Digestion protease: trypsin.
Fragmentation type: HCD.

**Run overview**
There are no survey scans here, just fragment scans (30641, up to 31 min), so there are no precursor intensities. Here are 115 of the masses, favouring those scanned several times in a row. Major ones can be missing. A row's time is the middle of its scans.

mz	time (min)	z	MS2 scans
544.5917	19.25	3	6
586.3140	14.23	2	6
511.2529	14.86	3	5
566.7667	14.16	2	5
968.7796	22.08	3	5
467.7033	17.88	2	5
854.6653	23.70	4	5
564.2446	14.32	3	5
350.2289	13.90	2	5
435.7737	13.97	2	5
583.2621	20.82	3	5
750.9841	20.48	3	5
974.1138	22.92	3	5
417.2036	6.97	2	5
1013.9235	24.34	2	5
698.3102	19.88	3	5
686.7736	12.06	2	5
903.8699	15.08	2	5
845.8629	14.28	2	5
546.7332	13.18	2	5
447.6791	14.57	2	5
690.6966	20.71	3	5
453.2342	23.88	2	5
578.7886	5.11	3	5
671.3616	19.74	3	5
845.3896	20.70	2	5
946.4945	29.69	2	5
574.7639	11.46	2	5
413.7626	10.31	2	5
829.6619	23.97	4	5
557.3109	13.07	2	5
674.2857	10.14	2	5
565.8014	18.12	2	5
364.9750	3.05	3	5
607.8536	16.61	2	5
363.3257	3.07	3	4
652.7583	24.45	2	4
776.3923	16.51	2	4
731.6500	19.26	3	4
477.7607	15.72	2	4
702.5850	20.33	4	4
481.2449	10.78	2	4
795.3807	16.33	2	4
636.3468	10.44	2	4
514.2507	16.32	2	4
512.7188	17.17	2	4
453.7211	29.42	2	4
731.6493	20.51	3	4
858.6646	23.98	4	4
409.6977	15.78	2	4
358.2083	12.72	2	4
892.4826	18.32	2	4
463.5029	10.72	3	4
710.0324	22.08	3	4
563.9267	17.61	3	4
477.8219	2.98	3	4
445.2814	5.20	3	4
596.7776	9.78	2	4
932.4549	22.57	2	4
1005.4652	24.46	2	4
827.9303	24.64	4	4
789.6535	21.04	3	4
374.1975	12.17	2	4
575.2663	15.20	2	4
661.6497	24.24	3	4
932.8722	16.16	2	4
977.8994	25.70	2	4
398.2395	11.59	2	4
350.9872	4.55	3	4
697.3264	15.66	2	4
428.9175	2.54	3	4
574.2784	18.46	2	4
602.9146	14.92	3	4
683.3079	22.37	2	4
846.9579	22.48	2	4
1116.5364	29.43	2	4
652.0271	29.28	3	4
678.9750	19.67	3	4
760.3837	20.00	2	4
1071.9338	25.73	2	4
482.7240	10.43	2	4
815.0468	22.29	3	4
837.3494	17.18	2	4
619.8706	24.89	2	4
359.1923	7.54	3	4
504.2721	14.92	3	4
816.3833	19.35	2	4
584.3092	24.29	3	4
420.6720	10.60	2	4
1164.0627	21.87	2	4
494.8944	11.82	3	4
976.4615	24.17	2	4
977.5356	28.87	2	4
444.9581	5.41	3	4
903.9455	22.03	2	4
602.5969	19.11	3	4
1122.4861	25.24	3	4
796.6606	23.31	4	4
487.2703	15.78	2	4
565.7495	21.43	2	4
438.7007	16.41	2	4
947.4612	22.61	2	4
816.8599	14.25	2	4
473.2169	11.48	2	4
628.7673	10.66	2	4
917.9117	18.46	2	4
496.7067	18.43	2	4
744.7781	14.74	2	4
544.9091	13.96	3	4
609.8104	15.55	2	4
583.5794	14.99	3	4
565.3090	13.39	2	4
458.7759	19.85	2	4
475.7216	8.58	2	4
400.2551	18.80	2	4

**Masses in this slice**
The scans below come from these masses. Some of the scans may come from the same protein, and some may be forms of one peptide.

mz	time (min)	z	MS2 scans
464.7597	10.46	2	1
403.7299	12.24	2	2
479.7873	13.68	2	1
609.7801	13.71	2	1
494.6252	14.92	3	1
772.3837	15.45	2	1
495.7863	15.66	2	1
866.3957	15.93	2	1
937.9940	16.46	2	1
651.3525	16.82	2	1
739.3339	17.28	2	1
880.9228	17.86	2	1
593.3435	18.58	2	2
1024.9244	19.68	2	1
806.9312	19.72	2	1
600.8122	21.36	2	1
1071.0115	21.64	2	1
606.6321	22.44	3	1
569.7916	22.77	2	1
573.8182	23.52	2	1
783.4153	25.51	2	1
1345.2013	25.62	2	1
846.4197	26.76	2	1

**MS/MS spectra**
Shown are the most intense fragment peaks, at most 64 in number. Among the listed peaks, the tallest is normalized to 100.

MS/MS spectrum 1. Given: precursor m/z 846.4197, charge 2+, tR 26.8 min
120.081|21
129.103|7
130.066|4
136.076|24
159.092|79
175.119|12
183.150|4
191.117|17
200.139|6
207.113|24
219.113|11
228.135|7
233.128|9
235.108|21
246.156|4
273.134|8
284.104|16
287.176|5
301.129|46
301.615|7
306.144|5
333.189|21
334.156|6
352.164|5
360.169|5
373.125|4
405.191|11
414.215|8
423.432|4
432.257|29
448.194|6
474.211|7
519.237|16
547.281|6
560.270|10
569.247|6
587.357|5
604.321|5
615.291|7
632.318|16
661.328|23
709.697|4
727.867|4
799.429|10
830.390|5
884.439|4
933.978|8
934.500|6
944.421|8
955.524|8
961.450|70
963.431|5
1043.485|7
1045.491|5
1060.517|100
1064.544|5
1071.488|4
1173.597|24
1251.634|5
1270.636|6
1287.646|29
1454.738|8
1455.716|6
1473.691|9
Matched peaks:
- y1 +R, 175.119
- y2 +A, 246.156
- y3 +S, 333.189
- y4 +V, 432.257
- y5 +D, 547.281
- y6 +N, 661.328
- y8 +NW, 961.450
- y9 +V, 1060.517
- y10 +I, 1173.597
- y11 +N, 1287.646
- b2 +AF, 219.113
- b3 +W, 405.191
- b4 +N, 519.237
- b5 +I, 632.318
- y7-NH3, 830.390
- y8-NH3, 944.421
- y9-NH3, 1043.485
- y12-H2O, 1455.716
- b5-NH3, 615.291
- a2, 191.117
- a5, 604.321
- internal NI-CO, 200.139
- internal NI, 228.135
- internal WN-CO, 273.134
- internal WN, 301.129
- internal FW, 334.156
- internal WNI, 414.215
- Imm-F, 120.081
- Imm-W, 159.092
Suggested sequence: AFWNIVNWNDVSAR - almost certain, 99%

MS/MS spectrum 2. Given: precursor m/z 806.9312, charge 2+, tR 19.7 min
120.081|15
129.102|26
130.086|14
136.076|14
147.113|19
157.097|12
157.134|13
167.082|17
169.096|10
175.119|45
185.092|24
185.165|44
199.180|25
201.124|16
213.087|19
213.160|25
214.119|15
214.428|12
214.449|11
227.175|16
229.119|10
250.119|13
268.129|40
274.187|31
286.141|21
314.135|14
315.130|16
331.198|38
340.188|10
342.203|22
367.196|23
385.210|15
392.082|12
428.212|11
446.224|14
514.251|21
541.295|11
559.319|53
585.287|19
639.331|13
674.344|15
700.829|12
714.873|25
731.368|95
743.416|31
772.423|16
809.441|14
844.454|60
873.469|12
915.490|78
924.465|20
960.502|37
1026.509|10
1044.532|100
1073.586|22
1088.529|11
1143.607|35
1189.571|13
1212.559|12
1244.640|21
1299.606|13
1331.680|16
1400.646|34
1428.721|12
Matched peaks:
- y1 +R, 175.119
- y2 +V, 274.187
- y5 +GVE, 559.319
- y6 +D, 674.344
- y7 +G, 731.368
- y8 +L, 844.454
- y9 +A, 915.490
- y10 +E, 1044.532
- y11 +V, 1143.607
- y12 +T, 1244.640
- y13 +S, 1331.680
- y14 +P, 1428.721
- y14++, 714.873
- y10-H2O, 1026.509
- y10-NH3++, 514.251
- a2, 157.134
- internal GV-CO, 129.102
- internal GV, 157.097
- internal PS-H2O, 167.082
- internal AP, 169.096
- internal PS, 185.092
- internal TV, 201.124
- internal VE, 229.119
- internal PST-H2O, 268.129
- internal PST, 286.141
- internal PSTV, 385.210
- internal PSTVEA, 585.287
Suggested sequence: LAPSTVEALGDGVEVR - almost certain, 99%

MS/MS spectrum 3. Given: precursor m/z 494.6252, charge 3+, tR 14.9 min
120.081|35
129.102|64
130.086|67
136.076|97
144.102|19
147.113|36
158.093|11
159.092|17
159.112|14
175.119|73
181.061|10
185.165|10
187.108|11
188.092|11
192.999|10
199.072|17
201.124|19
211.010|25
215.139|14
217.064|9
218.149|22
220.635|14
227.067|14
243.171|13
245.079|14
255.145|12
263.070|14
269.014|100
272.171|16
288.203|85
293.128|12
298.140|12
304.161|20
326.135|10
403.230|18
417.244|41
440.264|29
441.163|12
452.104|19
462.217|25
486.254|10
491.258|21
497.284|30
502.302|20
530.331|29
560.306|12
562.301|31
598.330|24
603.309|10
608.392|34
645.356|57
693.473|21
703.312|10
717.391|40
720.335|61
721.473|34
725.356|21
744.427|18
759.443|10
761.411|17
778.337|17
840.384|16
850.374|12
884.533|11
Matched peaks:
- y1 +R, 175.119
- y2 +P, 272.171
- y4 +PA, 440.264
- y4++, 220.635
- y5 +G, 497.284
- y6 +T, 598.330
- b6, 608.392
- b7 +I, 721.473
- b8 +Y, 884.533
- y1-NH3, 158.093
- y2-NH3, 255.145
- a2, 185.165
- Imm-Y, 136.076
Suggested sequence: LVRPAAIYTGPAPR - almost certain, 99%

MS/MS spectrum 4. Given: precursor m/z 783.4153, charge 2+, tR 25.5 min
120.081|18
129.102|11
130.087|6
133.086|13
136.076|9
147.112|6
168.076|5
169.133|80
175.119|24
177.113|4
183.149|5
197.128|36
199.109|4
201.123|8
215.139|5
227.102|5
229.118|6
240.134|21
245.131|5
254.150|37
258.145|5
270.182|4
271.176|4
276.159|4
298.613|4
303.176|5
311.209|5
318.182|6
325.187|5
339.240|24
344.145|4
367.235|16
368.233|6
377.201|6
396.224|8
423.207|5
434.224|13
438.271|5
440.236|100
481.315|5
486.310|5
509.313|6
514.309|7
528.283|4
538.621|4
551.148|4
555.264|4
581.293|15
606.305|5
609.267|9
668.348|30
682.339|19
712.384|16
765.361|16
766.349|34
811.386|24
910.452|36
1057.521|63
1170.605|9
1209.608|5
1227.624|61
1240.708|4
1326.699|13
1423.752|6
Matched peaks:
- y1 +K, 147.112
- y2 +E, 276.159
- y3 +T, 377.201
- y4 +G, 434.224
- y5 +F, 581.293
- y6 +T, 682.339
- y7 +E, 811.386
- y8 +V, 910.452
- y9 +F, 1057.521
- y10 +L, 1170.605
- y11 +G, 1227.624
- y12 +V, 1326.699
- y13 +P, 1423.752
- y13++, 712.384
- b3 +AAP, 240.134
- b5 +VG, 396.224
- b6 +L, 509.313
- y1-H2O, 129.102
- y1-NH3, 130.087
- y2-H2O, 258.145
- y11-H2O, 1209.608
- a6, 481.315
- internal PVG, 254.150
- internal VGL, 270.182
- internal GLF, 318.182
- internal APVG, 325.187
- internal PVGL, 367.235
- Imm-F, 120.081
Suggested sequence: AAPVGLFVETFGTEK - almost certain, 99%

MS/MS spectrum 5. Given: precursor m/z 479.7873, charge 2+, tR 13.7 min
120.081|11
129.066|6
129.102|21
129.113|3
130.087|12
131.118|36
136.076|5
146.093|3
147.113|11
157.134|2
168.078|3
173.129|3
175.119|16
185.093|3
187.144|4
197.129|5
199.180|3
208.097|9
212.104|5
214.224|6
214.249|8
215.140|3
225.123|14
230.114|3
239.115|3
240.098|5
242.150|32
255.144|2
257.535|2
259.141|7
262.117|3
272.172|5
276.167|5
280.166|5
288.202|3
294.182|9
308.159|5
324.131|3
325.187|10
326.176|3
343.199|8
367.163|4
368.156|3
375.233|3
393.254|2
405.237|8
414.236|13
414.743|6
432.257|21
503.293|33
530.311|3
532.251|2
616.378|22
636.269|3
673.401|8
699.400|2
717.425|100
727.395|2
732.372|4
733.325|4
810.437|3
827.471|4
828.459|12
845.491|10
Matched peaks:
- y1 +R, 175.119
- y2 +T, 276.167
- y3 +V, 375.233
- y4 +G, 432.257
- y5 +A, 503.293
- y6 +L, 616.378
- y7 +T, 717.425
- y8 +Q, 845.491
- b2 +IQ, 242.150
- b3 +T, 343.199
- y2-NH3, 259.141
- y8-H2O, 827.471
- y8-NH3, 828.459
- y8-H2O++, 414.236
- b2-NH3, 225.123
- b3-H2O, 325.187
- internal AG, 129.066
- internal TL-CO, 187.144
- internal TL-H2O, 197.129
- internal QT-H2O, 212.104
- internal TL, 215.140
- internal QT, 230.114
- Imm-R, 129.113
Suggested sequence: IQTLAGVTR - almost certain, 99%

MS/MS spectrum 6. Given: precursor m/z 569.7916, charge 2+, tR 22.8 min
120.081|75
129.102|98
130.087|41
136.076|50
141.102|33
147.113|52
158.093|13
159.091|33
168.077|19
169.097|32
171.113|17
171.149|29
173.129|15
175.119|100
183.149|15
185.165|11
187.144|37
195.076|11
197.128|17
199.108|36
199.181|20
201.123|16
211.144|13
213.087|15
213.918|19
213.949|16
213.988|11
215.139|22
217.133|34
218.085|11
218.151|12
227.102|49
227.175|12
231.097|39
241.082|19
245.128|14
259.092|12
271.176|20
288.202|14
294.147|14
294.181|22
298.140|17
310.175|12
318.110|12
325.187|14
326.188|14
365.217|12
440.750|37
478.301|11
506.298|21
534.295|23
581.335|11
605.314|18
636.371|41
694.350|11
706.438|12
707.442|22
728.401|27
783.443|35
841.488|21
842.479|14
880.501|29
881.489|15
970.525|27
Matched peaks:
- y1 +K, 147.113
- y2 +F, 294.181
- y3 +A, 365.217
- y4 +L, 478.301
- y6 +SA, 636.371
- y7 +F, 783.443
- y8 +P, 880.501
- y8++, 440.750
- b2 +EE, 259.092
- y1-H2O, 129.102
- y1-NH3, 130.087
- y6-NH3++, 310.175
- b2-H2O, 241.082
- a2, 231.097
- Imm-F, 120.081
Suggested sequence: EEPFSALAFK - almost certain, 99%

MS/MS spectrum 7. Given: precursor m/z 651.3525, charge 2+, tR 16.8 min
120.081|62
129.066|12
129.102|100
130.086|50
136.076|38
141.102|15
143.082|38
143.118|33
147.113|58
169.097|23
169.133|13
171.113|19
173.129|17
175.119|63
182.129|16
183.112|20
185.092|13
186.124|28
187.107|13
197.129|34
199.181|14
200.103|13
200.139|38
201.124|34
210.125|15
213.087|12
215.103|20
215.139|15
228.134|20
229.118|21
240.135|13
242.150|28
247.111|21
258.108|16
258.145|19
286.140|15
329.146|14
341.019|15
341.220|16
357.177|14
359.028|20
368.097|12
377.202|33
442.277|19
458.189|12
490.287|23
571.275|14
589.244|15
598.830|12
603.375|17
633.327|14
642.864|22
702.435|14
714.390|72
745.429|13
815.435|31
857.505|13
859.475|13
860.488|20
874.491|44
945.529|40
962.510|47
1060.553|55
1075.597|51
Matched peaks:
- y1 +K, 147.113
- y3 +TE, 377.202
- y4 +I, 490.287
- y5 +I, 603.375
- y6 +V, 702.435
- y8 +GD, 874.491
- y9 +A, 945.529
- y10 +D, 1060.553
- b2 +AA, 143.082
- b3 +V, 242.150
- b4 +D, 357.177
- y1-H2O, 129.102
- y1-NH3, 130.086
- y2-H2O, 258.145
- internal AVD, 286.140
Suggested sequence: AAVDAGDVIITEK - almost certain, 99%

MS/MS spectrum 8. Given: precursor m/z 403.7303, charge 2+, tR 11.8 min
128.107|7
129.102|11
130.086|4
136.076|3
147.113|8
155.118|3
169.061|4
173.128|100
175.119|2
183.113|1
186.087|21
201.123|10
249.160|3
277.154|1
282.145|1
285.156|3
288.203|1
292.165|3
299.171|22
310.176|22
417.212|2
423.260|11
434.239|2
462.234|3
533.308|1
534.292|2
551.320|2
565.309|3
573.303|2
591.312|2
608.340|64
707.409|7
Matched peaks:
- y1 +R, 175.119
- y5, 565.309
- b4, 299.171
- Imm-Y, 136.076
Suggested sequence: IAGGVAYR - about even, 45%; NLAYGLR - less likely, 5%

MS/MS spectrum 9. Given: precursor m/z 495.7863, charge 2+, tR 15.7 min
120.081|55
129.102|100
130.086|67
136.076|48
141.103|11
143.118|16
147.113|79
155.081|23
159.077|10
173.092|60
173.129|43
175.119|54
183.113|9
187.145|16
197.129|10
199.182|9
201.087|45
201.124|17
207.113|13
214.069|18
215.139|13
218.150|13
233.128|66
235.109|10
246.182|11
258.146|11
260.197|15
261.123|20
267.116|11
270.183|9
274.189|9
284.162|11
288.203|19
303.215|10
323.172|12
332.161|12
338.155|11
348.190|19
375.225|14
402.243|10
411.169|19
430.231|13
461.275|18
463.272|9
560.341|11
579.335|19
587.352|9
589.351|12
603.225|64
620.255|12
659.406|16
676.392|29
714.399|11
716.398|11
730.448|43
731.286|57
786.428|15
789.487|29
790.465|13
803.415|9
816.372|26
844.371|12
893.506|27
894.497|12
Matched peaks:
- y1 +K, 147.113
- y4 +GGS, 348.190
- y5 +L, 461.275
- y6 +V, 560.341
- y7 +V, 659.406
- y8 +A, 730.448
- y9 +Y, 893.506
- b2 +PY, 261.123
- b3 +A, 332.161
- y1-H2O, 129.102
- y1-NH3, 130.086
- a2, 233.128
- internal AVV, 270.183
- Imm-Y, 136.076
Suggested sequence: PYAVVLGGSK - almost certain, 99%

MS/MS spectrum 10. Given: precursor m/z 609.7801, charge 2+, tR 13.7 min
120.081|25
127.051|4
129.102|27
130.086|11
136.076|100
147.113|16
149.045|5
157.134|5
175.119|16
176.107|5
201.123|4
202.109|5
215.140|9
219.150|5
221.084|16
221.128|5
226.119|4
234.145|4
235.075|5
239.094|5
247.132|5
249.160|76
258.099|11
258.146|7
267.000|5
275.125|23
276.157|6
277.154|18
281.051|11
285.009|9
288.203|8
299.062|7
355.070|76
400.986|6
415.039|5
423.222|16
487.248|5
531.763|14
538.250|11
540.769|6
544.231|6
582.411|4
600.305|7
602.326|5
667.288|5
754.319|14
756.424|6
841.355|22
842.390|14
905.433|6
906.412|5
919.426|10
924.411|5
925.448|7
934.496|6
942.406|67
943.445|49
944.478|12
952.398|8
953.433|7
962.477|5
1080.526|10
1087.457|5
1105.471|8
Matched peaks:
- y1 +K, 147.113
- y2 +E, 276.157
- y3 +F, 423.222
- y4 +D, 538.250
- y5 +E, 667.288
- y6 +S, 754.319
- y7 +S, 841.355
- y8 +T, 942.406
- y9 +Y, 1105.471
- b2 +LY, 277.154
- y1-H2O, 129.102
- y1-NH3, 130.086
- y2-H2O, 258.146
- y9-H2O, 1087.457
- y9-H2O++, 544.231
- a2, 249.160
- Imm-F, 120.081
- Imm-Y, 136.076
Suggested sequence: LYTSSEDFEK - almost certain, 99%

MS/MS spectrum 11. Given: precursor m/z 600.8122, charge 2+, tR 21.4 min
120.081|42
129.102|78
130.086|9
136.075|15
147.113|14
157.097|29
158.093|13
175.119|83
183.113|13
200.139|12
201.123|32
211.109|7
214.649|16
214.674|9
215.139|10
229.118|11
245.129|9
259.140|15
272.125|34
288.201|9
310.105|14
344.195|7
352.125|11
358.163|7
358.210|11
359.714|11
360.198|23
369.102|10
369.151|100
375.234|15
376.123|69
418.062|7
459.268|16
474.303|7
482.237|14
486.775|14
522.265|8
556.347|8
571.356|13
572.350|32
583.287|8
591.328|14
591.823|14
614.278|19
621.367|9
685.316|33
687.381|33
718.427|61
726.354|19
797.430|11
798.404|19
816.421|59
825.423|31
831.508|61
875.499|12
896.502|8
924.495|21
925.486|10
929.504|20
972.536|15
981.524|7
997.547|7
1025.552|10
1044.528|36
Matched peaks:
- y1 +R, 175.119
- y3 +GQ, 360.198
- y4 +V, 459.268
- y5 +L, 572.350
- y6 +D, 687.381
- y6++, 344.195
- y7 +E, 816.421
- y8 +I, 929.504
- y9 +D, 1044.528
- b2 +GV, 157.097
- b3 +D, 272.125
- y1-NH3, 158.093
- y7-H2O, 798.404
- a2, 129.102
- internal DIE, 358.163
Suggested sequence: GVDIEDLVGQR - almost certain, 99%

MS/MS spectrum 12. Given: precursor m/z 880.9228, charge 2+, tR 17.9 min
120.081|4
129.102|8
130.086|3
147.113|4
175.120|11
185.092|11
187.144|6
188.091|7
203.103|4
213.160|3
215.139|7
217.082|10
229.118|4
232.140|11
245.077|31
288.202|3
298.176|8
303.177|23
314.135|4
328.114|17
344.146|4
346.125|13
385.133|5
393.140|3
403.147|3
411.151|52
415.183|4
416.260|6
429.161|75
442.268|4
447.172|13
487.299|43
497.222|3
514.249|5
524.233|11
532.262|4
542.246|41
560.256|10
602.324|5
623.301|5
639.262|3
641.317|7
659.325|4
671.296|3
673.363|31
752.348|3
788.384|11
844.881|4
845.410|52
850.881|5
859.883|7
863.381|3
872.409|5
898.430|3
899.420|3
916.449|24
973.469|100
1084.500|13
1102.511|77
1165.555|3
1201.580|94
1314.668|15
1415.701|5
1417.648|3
Matched peaks:
- y1 +R, 175.120
- y2 +G, 232.140
- y3 +A, 303.177
- y4 +I, 416.260
- y5 +A, 487.299
- y6 +D, 602.324
- y7 +A, 673.363
- y8 +D, 788.384
- y9 +G, 845.410
- y10 +A, 916.449
- y11 +G, 973.469
- y12 +E, 1102.511
- y13 +V, 1201.580
- y14 +I, 1314.668
- y15 +T, 1415.701
- b2 +DE, 245.077
- b3 +T, 346.125
- b4 +T, 447.172
- b5 +I, 560.256
- b6 +V, 659.325
- y10-NH3, 899.420
- y12-H2O, 1084.500
- b3-H2O, 328.114
- b4-H2O, 429.161
- b5-H2O, 542.246
- b6-H2O, 641.317
- a2, 217.082
- a5, 532.262
- p-NH3++, 872.409
- internal TT-H2O, 185.092
- internal TI-CO, 187.144
- internal TT, 203.103
- internal IV, 213.160
- internal TI, 215.139
- internal VE, 229.118
Suggested sequence: DETTIVEGAGDADAIAGR - almost certain, 99%

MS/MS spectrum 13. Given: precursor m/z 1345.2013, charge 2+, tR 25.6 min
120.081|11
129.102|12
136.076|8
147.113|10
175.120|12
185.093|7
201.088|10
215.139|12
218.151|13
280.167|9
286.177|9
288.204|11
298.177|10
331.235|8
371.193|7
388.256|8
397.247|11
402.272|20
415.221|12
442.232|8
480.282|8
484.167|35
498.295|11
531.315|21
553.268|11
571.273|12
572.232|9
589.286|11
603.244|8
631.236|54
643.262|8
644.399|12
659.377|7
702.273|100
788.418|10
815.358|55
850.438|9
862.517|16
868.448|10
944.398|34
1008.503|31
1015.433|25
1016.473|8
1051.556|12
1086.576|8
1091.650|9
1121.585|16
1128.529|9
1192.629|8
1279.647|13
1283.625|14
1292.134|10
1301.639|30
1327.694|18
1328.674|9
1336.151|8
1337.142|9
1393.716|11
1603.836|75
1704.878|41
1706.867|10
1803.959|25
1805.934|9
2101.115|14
Matched peaks:
- y1 +K, 147.113
- y2 +A, 218.151
- y4 +AV, 388.256
- y7 +EAA, 659.377
- y8 +E, 788.418
- y10 +GY, 1008.503
- y11 +I, 1121.585
- y12 +A, 1192.629
- y13 +S, 1279.647
- y14 +N, 1393.716
- y16 +PL, 1603.836
- y17 +T, 1704.878
- y18 +V, 1803.959
- y21 +PSI, 2101.115
- b2 +TL, 215.139
- b3 +A, 286.177
- b4 +E, 415.221
- b6 +SS, 589.286
- b11, 1086.576
- y1-H2O, 129.102
- b6-H2O, 571.273
- b9-H2O, 868.448
- internal PSI-H2O, 280.167
- internal PSI, 298.177
- internal PSIV, 397.247
- internal PSIVT, 498.295
- Imm-Y, 136.076
Suggested sequence: TLAESSPSIVTPLNSAIGYEEAAAVAK - almost certain, 99%

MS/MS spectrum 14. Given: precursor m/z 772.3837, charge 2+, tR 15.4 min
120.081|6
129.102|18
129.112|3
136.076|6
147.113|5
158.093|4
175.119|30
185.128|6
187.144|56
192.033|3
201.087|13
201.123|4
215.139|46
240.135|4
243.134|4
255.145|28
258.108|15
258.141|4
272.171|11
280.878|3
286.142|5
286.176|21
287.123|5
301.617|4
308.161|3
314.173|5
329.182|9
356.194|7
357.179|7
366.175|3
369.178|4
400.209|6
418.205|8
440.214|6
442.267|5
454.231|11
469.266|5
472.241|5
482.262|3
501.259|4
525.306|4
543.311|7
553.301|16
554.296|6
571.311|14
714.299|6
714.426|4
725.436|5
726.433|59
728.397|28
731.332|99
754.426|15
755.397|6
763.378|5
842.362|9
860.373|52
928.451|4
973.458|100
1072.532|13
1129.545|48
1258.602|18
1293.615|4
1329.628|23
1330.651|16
Matched peaks:
- y1 +R, 175.119
- y3 +QD, 418.205
- y6 +PSE, 731.332
- y7 +E, 860.373
- y8 +I, 973.458
- y9 +V, 1072.532
- y10 +G, 1129.545
- y11 +E, 1258.602
- y12 +A, 1329.628
- b2 +TL, 215.139
- b3 +A, 286.176
- b5 +EG, 472.241
- b6 +V, 571.311
- y1-NH3, 158.093
- y6-NH3, 714.299
- y7-H2O, 842.362
- b5-H2O, 454.231
- b6-H2O, 553.301
- a2, 187.144
- a6, 543.311
- p-H2O++, 763.378
- internal LA, 185.128
- internal AE, 201.087
- internal IE, 243.134
- internal EQ, 258.108
- internal EGV, 286.142
- internal LAE, 314.173
- internal AEGV, 357.179
Suggested sequence: TLAEGVIEPSEQDR - almost certain, 99%

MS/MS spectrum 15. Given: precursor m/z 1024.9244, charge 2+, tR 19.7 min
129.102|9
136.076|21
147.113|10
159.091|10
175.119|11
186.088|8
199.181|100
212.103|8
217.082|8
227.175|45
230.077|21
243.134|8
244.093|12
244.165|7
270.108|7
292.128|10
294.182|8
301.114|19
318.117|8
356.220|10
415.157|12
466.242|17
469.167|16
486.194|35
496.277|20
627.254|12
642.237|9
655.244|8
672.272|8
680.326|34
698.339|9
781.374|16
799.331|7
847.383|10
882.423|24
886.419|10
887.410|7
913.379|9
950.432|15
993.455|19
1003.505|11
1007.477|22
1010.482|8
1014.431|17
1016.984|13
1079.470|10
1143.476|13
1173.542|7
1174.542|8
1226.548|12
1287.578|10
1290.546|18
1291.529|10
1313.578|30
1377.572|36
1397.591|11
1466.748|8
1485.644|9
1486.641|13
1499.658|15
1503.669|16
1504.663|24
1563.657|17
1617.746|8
Matched peaks:
- y1 +R, 175.119
- y3 +QY, 466.242
- y7, 913.379
- y8 +T, 1014.431
- y9 +E, 1143.476
- y10 +F, 1290.546
- y11 +S, 1377.572
- y12 +W, 1563.657
- b2 +ND, 230.077
- b3 +A, 301.114
- b4 +N, 415.157
- b5 +A, 486.194
- b6 +W, 672.272
- y8-CH4SO, 950.432
- y9-CH4SO, 1079.470
- y10-CH4SO, 1226.548
- y11-CH4SO, 1313.578
- y12-CH4SO, 1499.658
- b5-NH3, 469.167
- b6-NH3, 655.244
- Imm-Y, 136.076
- Imm-W, 159.091
Suggested sequence: NDANAWSFETNAM(ox)DQYR - almost certain, 99%

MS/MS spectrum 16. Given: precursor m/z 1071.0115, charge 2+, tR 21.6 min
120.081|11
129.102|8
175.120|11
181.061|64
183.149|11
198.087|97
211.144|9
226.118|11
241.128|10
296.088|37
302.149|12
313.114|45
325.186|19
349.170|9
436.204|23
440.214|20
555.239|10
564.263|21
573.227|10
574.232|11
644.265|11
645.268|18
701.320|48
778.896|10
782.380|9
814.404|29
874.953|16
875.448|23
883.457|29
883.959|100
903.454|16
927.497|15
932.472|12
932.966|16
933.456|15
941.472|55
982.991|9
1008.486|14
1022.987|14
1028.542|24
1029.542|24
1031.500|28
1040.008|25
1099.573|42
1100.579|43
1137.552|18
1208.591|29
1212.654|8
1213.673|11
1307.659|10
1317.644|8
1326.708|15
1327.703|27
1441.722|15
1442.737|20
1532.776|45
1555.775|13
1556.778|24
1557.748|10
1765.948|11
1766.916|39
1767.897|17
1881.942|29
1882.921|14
Matched peaks:
- y1 +R, 175.120
- y8, 903.454
- y10 +SF, 1137.552
- y11 +A, 1208.591
- y12 +V, 1307.659
- y14 +PQ, 1532.776
- b3-H2O, 302.149
- Imm-F, 120.081
Suggested sequence: ATFC[+58.0055]QPQVASFGLTEEQAR - highly likely, 90%

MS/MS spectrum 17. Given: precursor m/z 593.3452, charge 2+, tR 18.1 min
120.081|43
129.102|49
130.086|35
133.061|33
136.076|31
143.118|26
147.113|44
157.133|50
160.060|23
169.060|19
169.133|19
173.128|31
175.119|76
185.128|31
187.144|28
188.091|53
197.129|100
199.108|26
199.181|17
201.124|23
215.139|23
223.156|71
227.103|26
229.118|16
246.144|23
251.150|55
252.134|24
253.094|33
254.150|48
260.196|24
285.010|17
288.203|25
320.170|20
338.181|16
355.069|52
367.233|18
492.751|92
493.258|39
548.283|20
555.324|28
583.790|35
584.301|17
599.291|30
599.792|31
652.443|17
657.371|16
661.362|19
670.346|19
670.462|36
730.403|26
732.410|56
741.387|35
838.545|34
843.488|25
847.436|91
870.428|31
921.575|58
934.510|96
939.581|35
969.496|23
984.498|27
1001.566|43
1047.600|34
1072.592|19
Matched peaks:
- y1 +K, 147.113
- y2 +L, 260.196
- y6, 730.403
- y7 +I, 843.488
- y9 +GT, 1001.566
- y10 +A, 1072.592
- b2 +LA, 185.128
- y1-H2O, 129.102
- y1-NH3, 130.086
- a2, 157.133
Suggested sequence: LAGTIQNDILK - highly likely, 90%

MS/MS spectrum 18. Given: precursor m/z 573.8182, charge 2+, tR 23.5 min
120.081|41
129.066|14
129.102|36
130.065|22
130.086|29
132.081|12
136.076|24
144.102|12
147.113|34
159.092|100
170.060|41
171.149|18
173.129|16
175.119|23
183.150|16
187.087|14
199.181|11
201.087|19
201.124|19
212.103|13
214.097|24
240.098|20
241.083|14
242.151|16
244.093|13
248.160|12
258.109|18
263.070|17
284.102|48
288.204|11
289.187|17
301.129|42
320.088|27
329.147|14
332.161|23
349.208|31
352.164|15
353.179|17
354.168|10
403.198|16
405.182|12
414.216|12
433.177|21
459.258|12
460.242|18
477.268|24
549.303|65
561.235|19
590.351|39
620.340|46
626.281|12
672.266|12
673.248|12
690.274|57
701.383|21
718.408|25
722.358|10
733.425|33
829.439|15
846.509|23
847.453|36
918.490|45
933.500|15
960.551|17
Matched peaks:
- y1 +K, 147.113
- y3 +AA, 289.187
- y5 +PY, 549.303
- y6 +A, 620.340
- y7 +L, 733.425
- y8 +L, 846.509
- y9 +N, 960.551
- b2 +WN, 301.129
- b3 +L, 414.216
- y1-H2O, 129.102
- y1-NH3, 130.086
- y2-NH3, 201.124
- b2-NH3, 284.102
- internal APY, 332.161
- internal APYA, 403.198
- Imm-Y, 136.076
- Imm-W, 159.092
Suggested sequence: WNLLAPYAAK - almost certain, 99%
Likely interfering peptide: DM(ox)GLQELAEQLQTTK [z=3] - y2 248.160, b2 263.070, y3 349.208, b4 433.177, y4 477.268, b5 561.235, y5 590.351, b6 690.274, y6 718.408, y7 847.453, y8 918.490

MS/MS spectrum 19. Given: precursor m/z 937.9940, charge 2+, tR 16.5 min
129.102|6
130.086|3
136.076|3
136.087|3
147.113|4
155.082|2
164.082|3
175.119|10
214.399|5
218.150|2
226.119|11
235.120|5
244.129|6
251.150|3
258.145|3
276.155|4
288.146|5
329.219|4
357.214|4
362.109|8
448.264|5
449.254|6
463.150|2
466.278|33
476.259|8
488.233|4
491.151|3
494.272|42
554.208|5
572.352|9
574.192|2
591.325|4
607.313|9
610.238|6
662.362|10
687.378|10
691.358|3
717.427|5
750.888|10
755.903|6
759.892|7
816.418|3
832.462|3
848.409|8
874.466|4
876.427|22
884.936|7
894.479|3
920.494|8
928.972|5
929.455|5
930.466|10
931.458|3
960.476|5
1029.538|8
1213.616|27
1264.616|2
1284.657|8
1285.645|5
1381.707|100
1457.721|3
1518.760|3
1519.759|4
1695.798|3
Matched peaks:
- y1 +R, 175.119
- y6, 572.352
- y7 +D, 687.378
- y10 +SAD, 960.476
- y13 +PGV, 1213.616
- y13++, 607.313
- y14 +A, 1284.657
- y15 +P, 1381.707
- y15++, 691.358
- y16 +H, 1518.760
- y16++, 759.892
- b3 +ATA, 244.129
- b4 +L, 357.214
- b5 +H, 494.272
- b6 +P, 591.325
- b7 +A, 662.362
- y16-H2O++, 750.888
- b2-H2O, 155.082
- b3-H2O, 226.119
- b5-H2O, 476.259
- b10-H2O++, 449.254
- a4, 329.219
- a5, 466.278
- internal HP, 235.120
- internal LH, 251.150
- internal VSA, 258.145
- y16 isotope, 1519.759
Suggested sequence: ATALHPAPGVSADDLAAAAR - highly likely, 90%

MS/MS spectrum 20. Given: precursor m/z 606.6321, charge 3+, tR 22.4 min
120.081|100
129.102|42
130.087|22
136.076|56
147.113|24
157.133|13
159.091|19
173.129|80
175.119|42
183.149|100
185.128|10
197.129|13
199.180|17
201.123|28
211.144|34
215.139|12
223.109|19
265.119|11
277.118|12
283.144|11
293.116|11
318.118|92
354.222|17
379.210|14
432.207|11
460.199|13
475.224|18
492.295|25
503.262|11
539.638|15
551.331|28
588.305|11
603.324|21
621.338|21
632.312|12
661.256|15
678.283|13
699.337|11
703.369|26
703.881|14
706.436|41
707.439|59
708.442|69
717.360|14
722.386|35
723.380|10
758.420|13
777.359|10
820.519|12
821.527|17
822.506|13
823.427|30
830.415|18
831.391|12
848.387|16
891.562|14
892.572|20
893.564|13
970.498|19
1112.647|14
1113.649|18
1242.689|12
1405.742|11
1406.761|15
Matched peaks:
- y1 +R, 175.119
- y3 +FG, 379.210
- y4 +L, 492.295
- y5 +E, 621.338
- y6 +T, 722.386
- y7 +T, 823.427
- y8 +F, 970.498
- b6, 678.283
- b7 +V, 777.359
- b8 +A, 848.387
- y5-H2O, 603.324
- b6-NH3, 661.256
- Imm-F, 120.081
Suggested sequence: QHGPEEVAFTTELFGR - almost certain, 99%

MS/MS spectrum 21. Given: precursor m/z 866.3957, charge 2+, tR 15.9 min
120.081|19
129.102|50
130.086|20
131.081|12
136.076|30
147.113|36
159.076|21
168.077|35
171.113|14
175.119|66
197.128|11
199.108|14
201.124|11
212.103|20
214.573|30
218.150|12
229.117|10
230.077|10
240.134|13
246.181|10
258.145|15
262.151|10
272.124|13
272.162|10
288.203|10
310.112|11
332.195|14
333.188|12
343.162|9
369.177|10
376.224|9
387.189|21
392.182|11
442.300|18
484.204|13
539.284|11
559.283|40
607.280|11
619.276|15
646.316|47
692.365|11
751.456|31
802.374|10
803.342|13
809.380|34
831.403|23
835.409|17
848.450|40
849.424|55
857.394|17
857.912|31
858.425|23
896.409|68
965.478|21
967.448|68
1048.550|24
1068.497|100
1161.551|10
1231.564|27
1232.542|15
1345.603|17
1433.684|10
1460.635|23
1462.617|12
Matched peaks:
- y1 +R, 175.119
- y2 +S, 262.151
- y3 +A, 333.188
- y5 +PE, 559.283
- y6 +S, 646.316
- y7 +Y, 809.380
- y8 +S, 896.409
- y9 +A, 967.448
- y10 +T, 1068.497
- y11 +Y, 1231.564
- y12 +N, 1345.603
- y13 +D, 1460.635
- b2 +SA, 159.076
- b3 +I, 272.162
- b4 +D, 387.189
- y11-H2O++, 607.280
- b4-H2O, 369.177
- b5-NH3, 484.204
- a2, 131.081
- p-H2O++, 857.394
- internal ID-CO, 201.124
- internal ID, 229.117
- internal DN, 230.077
- internal IDN, 343.162
- Imm-Y, 136.076
Suggested sequence: SAIDNYTASYSPEASR - almost certain, 99%

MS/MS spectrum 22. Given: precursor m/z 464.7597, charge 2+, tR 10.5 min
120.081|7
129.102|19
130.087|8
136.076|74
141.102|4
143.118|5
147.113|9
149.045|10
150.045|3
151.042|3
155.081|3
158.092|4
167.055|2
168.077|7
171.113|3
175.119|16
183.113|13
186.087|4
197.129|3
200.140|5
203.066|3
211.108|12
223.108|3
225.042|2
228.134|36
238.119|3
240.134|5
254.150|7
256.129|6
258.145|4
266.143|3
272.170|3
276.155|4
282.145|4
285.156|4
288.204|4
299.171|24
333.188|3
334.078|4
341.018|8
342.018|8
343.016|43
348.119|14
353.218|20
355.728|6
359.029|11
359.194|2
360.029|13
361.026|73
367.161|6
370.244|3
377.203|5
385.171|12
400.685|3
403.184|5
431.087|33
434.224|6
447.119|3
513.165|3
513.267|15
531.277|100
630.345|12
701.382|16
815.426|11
Matched peaks:
- y1 +K, 147.113
- y2 +E, 276.155
- y3 +T, 377.203
- y4 +G, 434.224
- y5 +P, 531.277
- y5++, 266.143
- y6 +V, 630.345
- y7 +A, 701.382
- y8 +N, 815.426
- b2 +LN, 228.134
- b3 +A, 299.171
- y1-H2O, 129.102
- y1-NH3, 130.087
- y2-H2O, 258.145
- y3-H2O, 359.194
- y5-H2O, 513.267
- b2-NH3, 211.108
- b3-NH3, 282.145
- a2, 200.140
- internal PGT-H2O, 238.119
- internal VPG, 254.150
- internal PGT, 256.129
- internal NAV, 285.156
- internal PGTE, 385.171
Suggested sequence: LNAVPGTEK - almost certain, 99%

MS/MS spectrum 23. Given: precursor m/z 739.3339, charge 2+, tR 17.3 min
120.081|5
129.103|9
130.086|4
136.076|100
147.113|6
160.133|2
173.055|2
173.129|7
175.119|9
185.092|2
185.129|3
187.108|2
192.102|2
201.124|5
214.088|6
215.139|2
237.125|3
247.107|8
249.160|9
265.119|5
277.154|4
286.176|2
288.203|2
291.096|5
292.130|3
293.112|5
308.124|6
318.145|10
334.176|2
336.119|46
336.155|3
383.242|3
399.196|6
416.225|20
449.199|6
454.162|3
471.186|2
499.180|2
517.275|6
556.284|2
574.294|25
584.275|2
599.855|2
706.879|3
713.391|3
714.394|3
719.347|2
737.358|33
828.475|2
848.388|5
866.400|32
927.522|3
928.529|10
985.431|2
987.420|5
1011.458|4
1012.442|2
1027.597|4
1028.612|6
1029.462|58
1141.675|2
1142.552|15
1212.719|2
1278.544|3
Matched peaks:
- y1 +R, 175.119
- y4 +PSG, 416.225
- y5 +T, 517.275
- y6 +G, 574.294
- y7 +Y, 737.358
- y8 +E, 866.400
- y9 +Y, 1029.462
- y10 +I, 1142.552
- b2 +DG, 173.055
- b3 +Y, 336.119
- b4 +I, 449.199
- y4-NH3, 399.196
- y6-H2O, 556.284
- y7-H2O, 719.347
- y8-H2O, 848.388
- y9-H2O, 1011.458
- y9-NH3, 1012.442
- a3, 308.124
- internal PS, 185.092
- internal YI-CO, 249.160
- internal YI, 277.154
- internal YE, 293.112
- internal GYI, 334.176
- Imm-Y, 136.076
Suggested sequence: DGYIYEYGTPSGR - almost certain, 99%
Likely interfering peptide: YTALVTLTTQHVK [z=2] - y1 147.113, b2 265.119, b3 336.155, y3 383.242, y6 713.391, y8 927.522

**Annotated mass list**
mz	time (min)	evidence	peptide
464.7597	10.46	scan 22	LNAVPGTEK
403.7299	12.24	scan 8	IAGGVAYR (only a guess)
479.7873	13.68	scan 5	IQTLAGVTR
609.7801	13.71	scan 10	LYTSSEDFEK
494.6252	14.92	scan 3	LVRPAAIYTGPAPR
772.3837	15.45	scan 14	TLAEGVIEPSEQDR
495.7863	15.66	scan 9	PYAVVLGGSK
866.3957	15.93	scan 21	SAIDNYTASYSPEASR
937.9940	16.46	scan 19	ATALHPAPGVSADDLAAAAR
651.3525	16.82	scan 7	AAVDAGDVIITEK
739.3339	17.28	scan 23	DGYIYEYGTPSGR
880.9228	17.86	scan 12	DETTIVEGAGDADAIAGR
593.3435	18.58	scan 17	LAGTIQNDILK
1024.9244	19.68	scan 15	NDANAWSFETNAM(ox)DQYR
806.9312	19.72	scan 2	LAPSTVEALGDGVEVR
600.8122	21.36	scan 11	GVDIEDLVGQR
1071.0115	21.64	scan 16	ATFC[+58.0055]QPQVASFGLTEEQAR
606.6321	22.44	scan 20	QHGPEEVAFTTELFGR
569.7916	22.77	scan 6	EEPFSALAFK
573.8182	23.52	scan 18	WNLLAPYAAK
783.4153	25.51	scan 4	AAPVGLFVETFGTEK
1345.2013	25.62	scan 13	TLAESSPSIVTPLNSAIGYEEAAAVAK
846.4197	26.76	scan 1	AFWNIVNWNDVSAR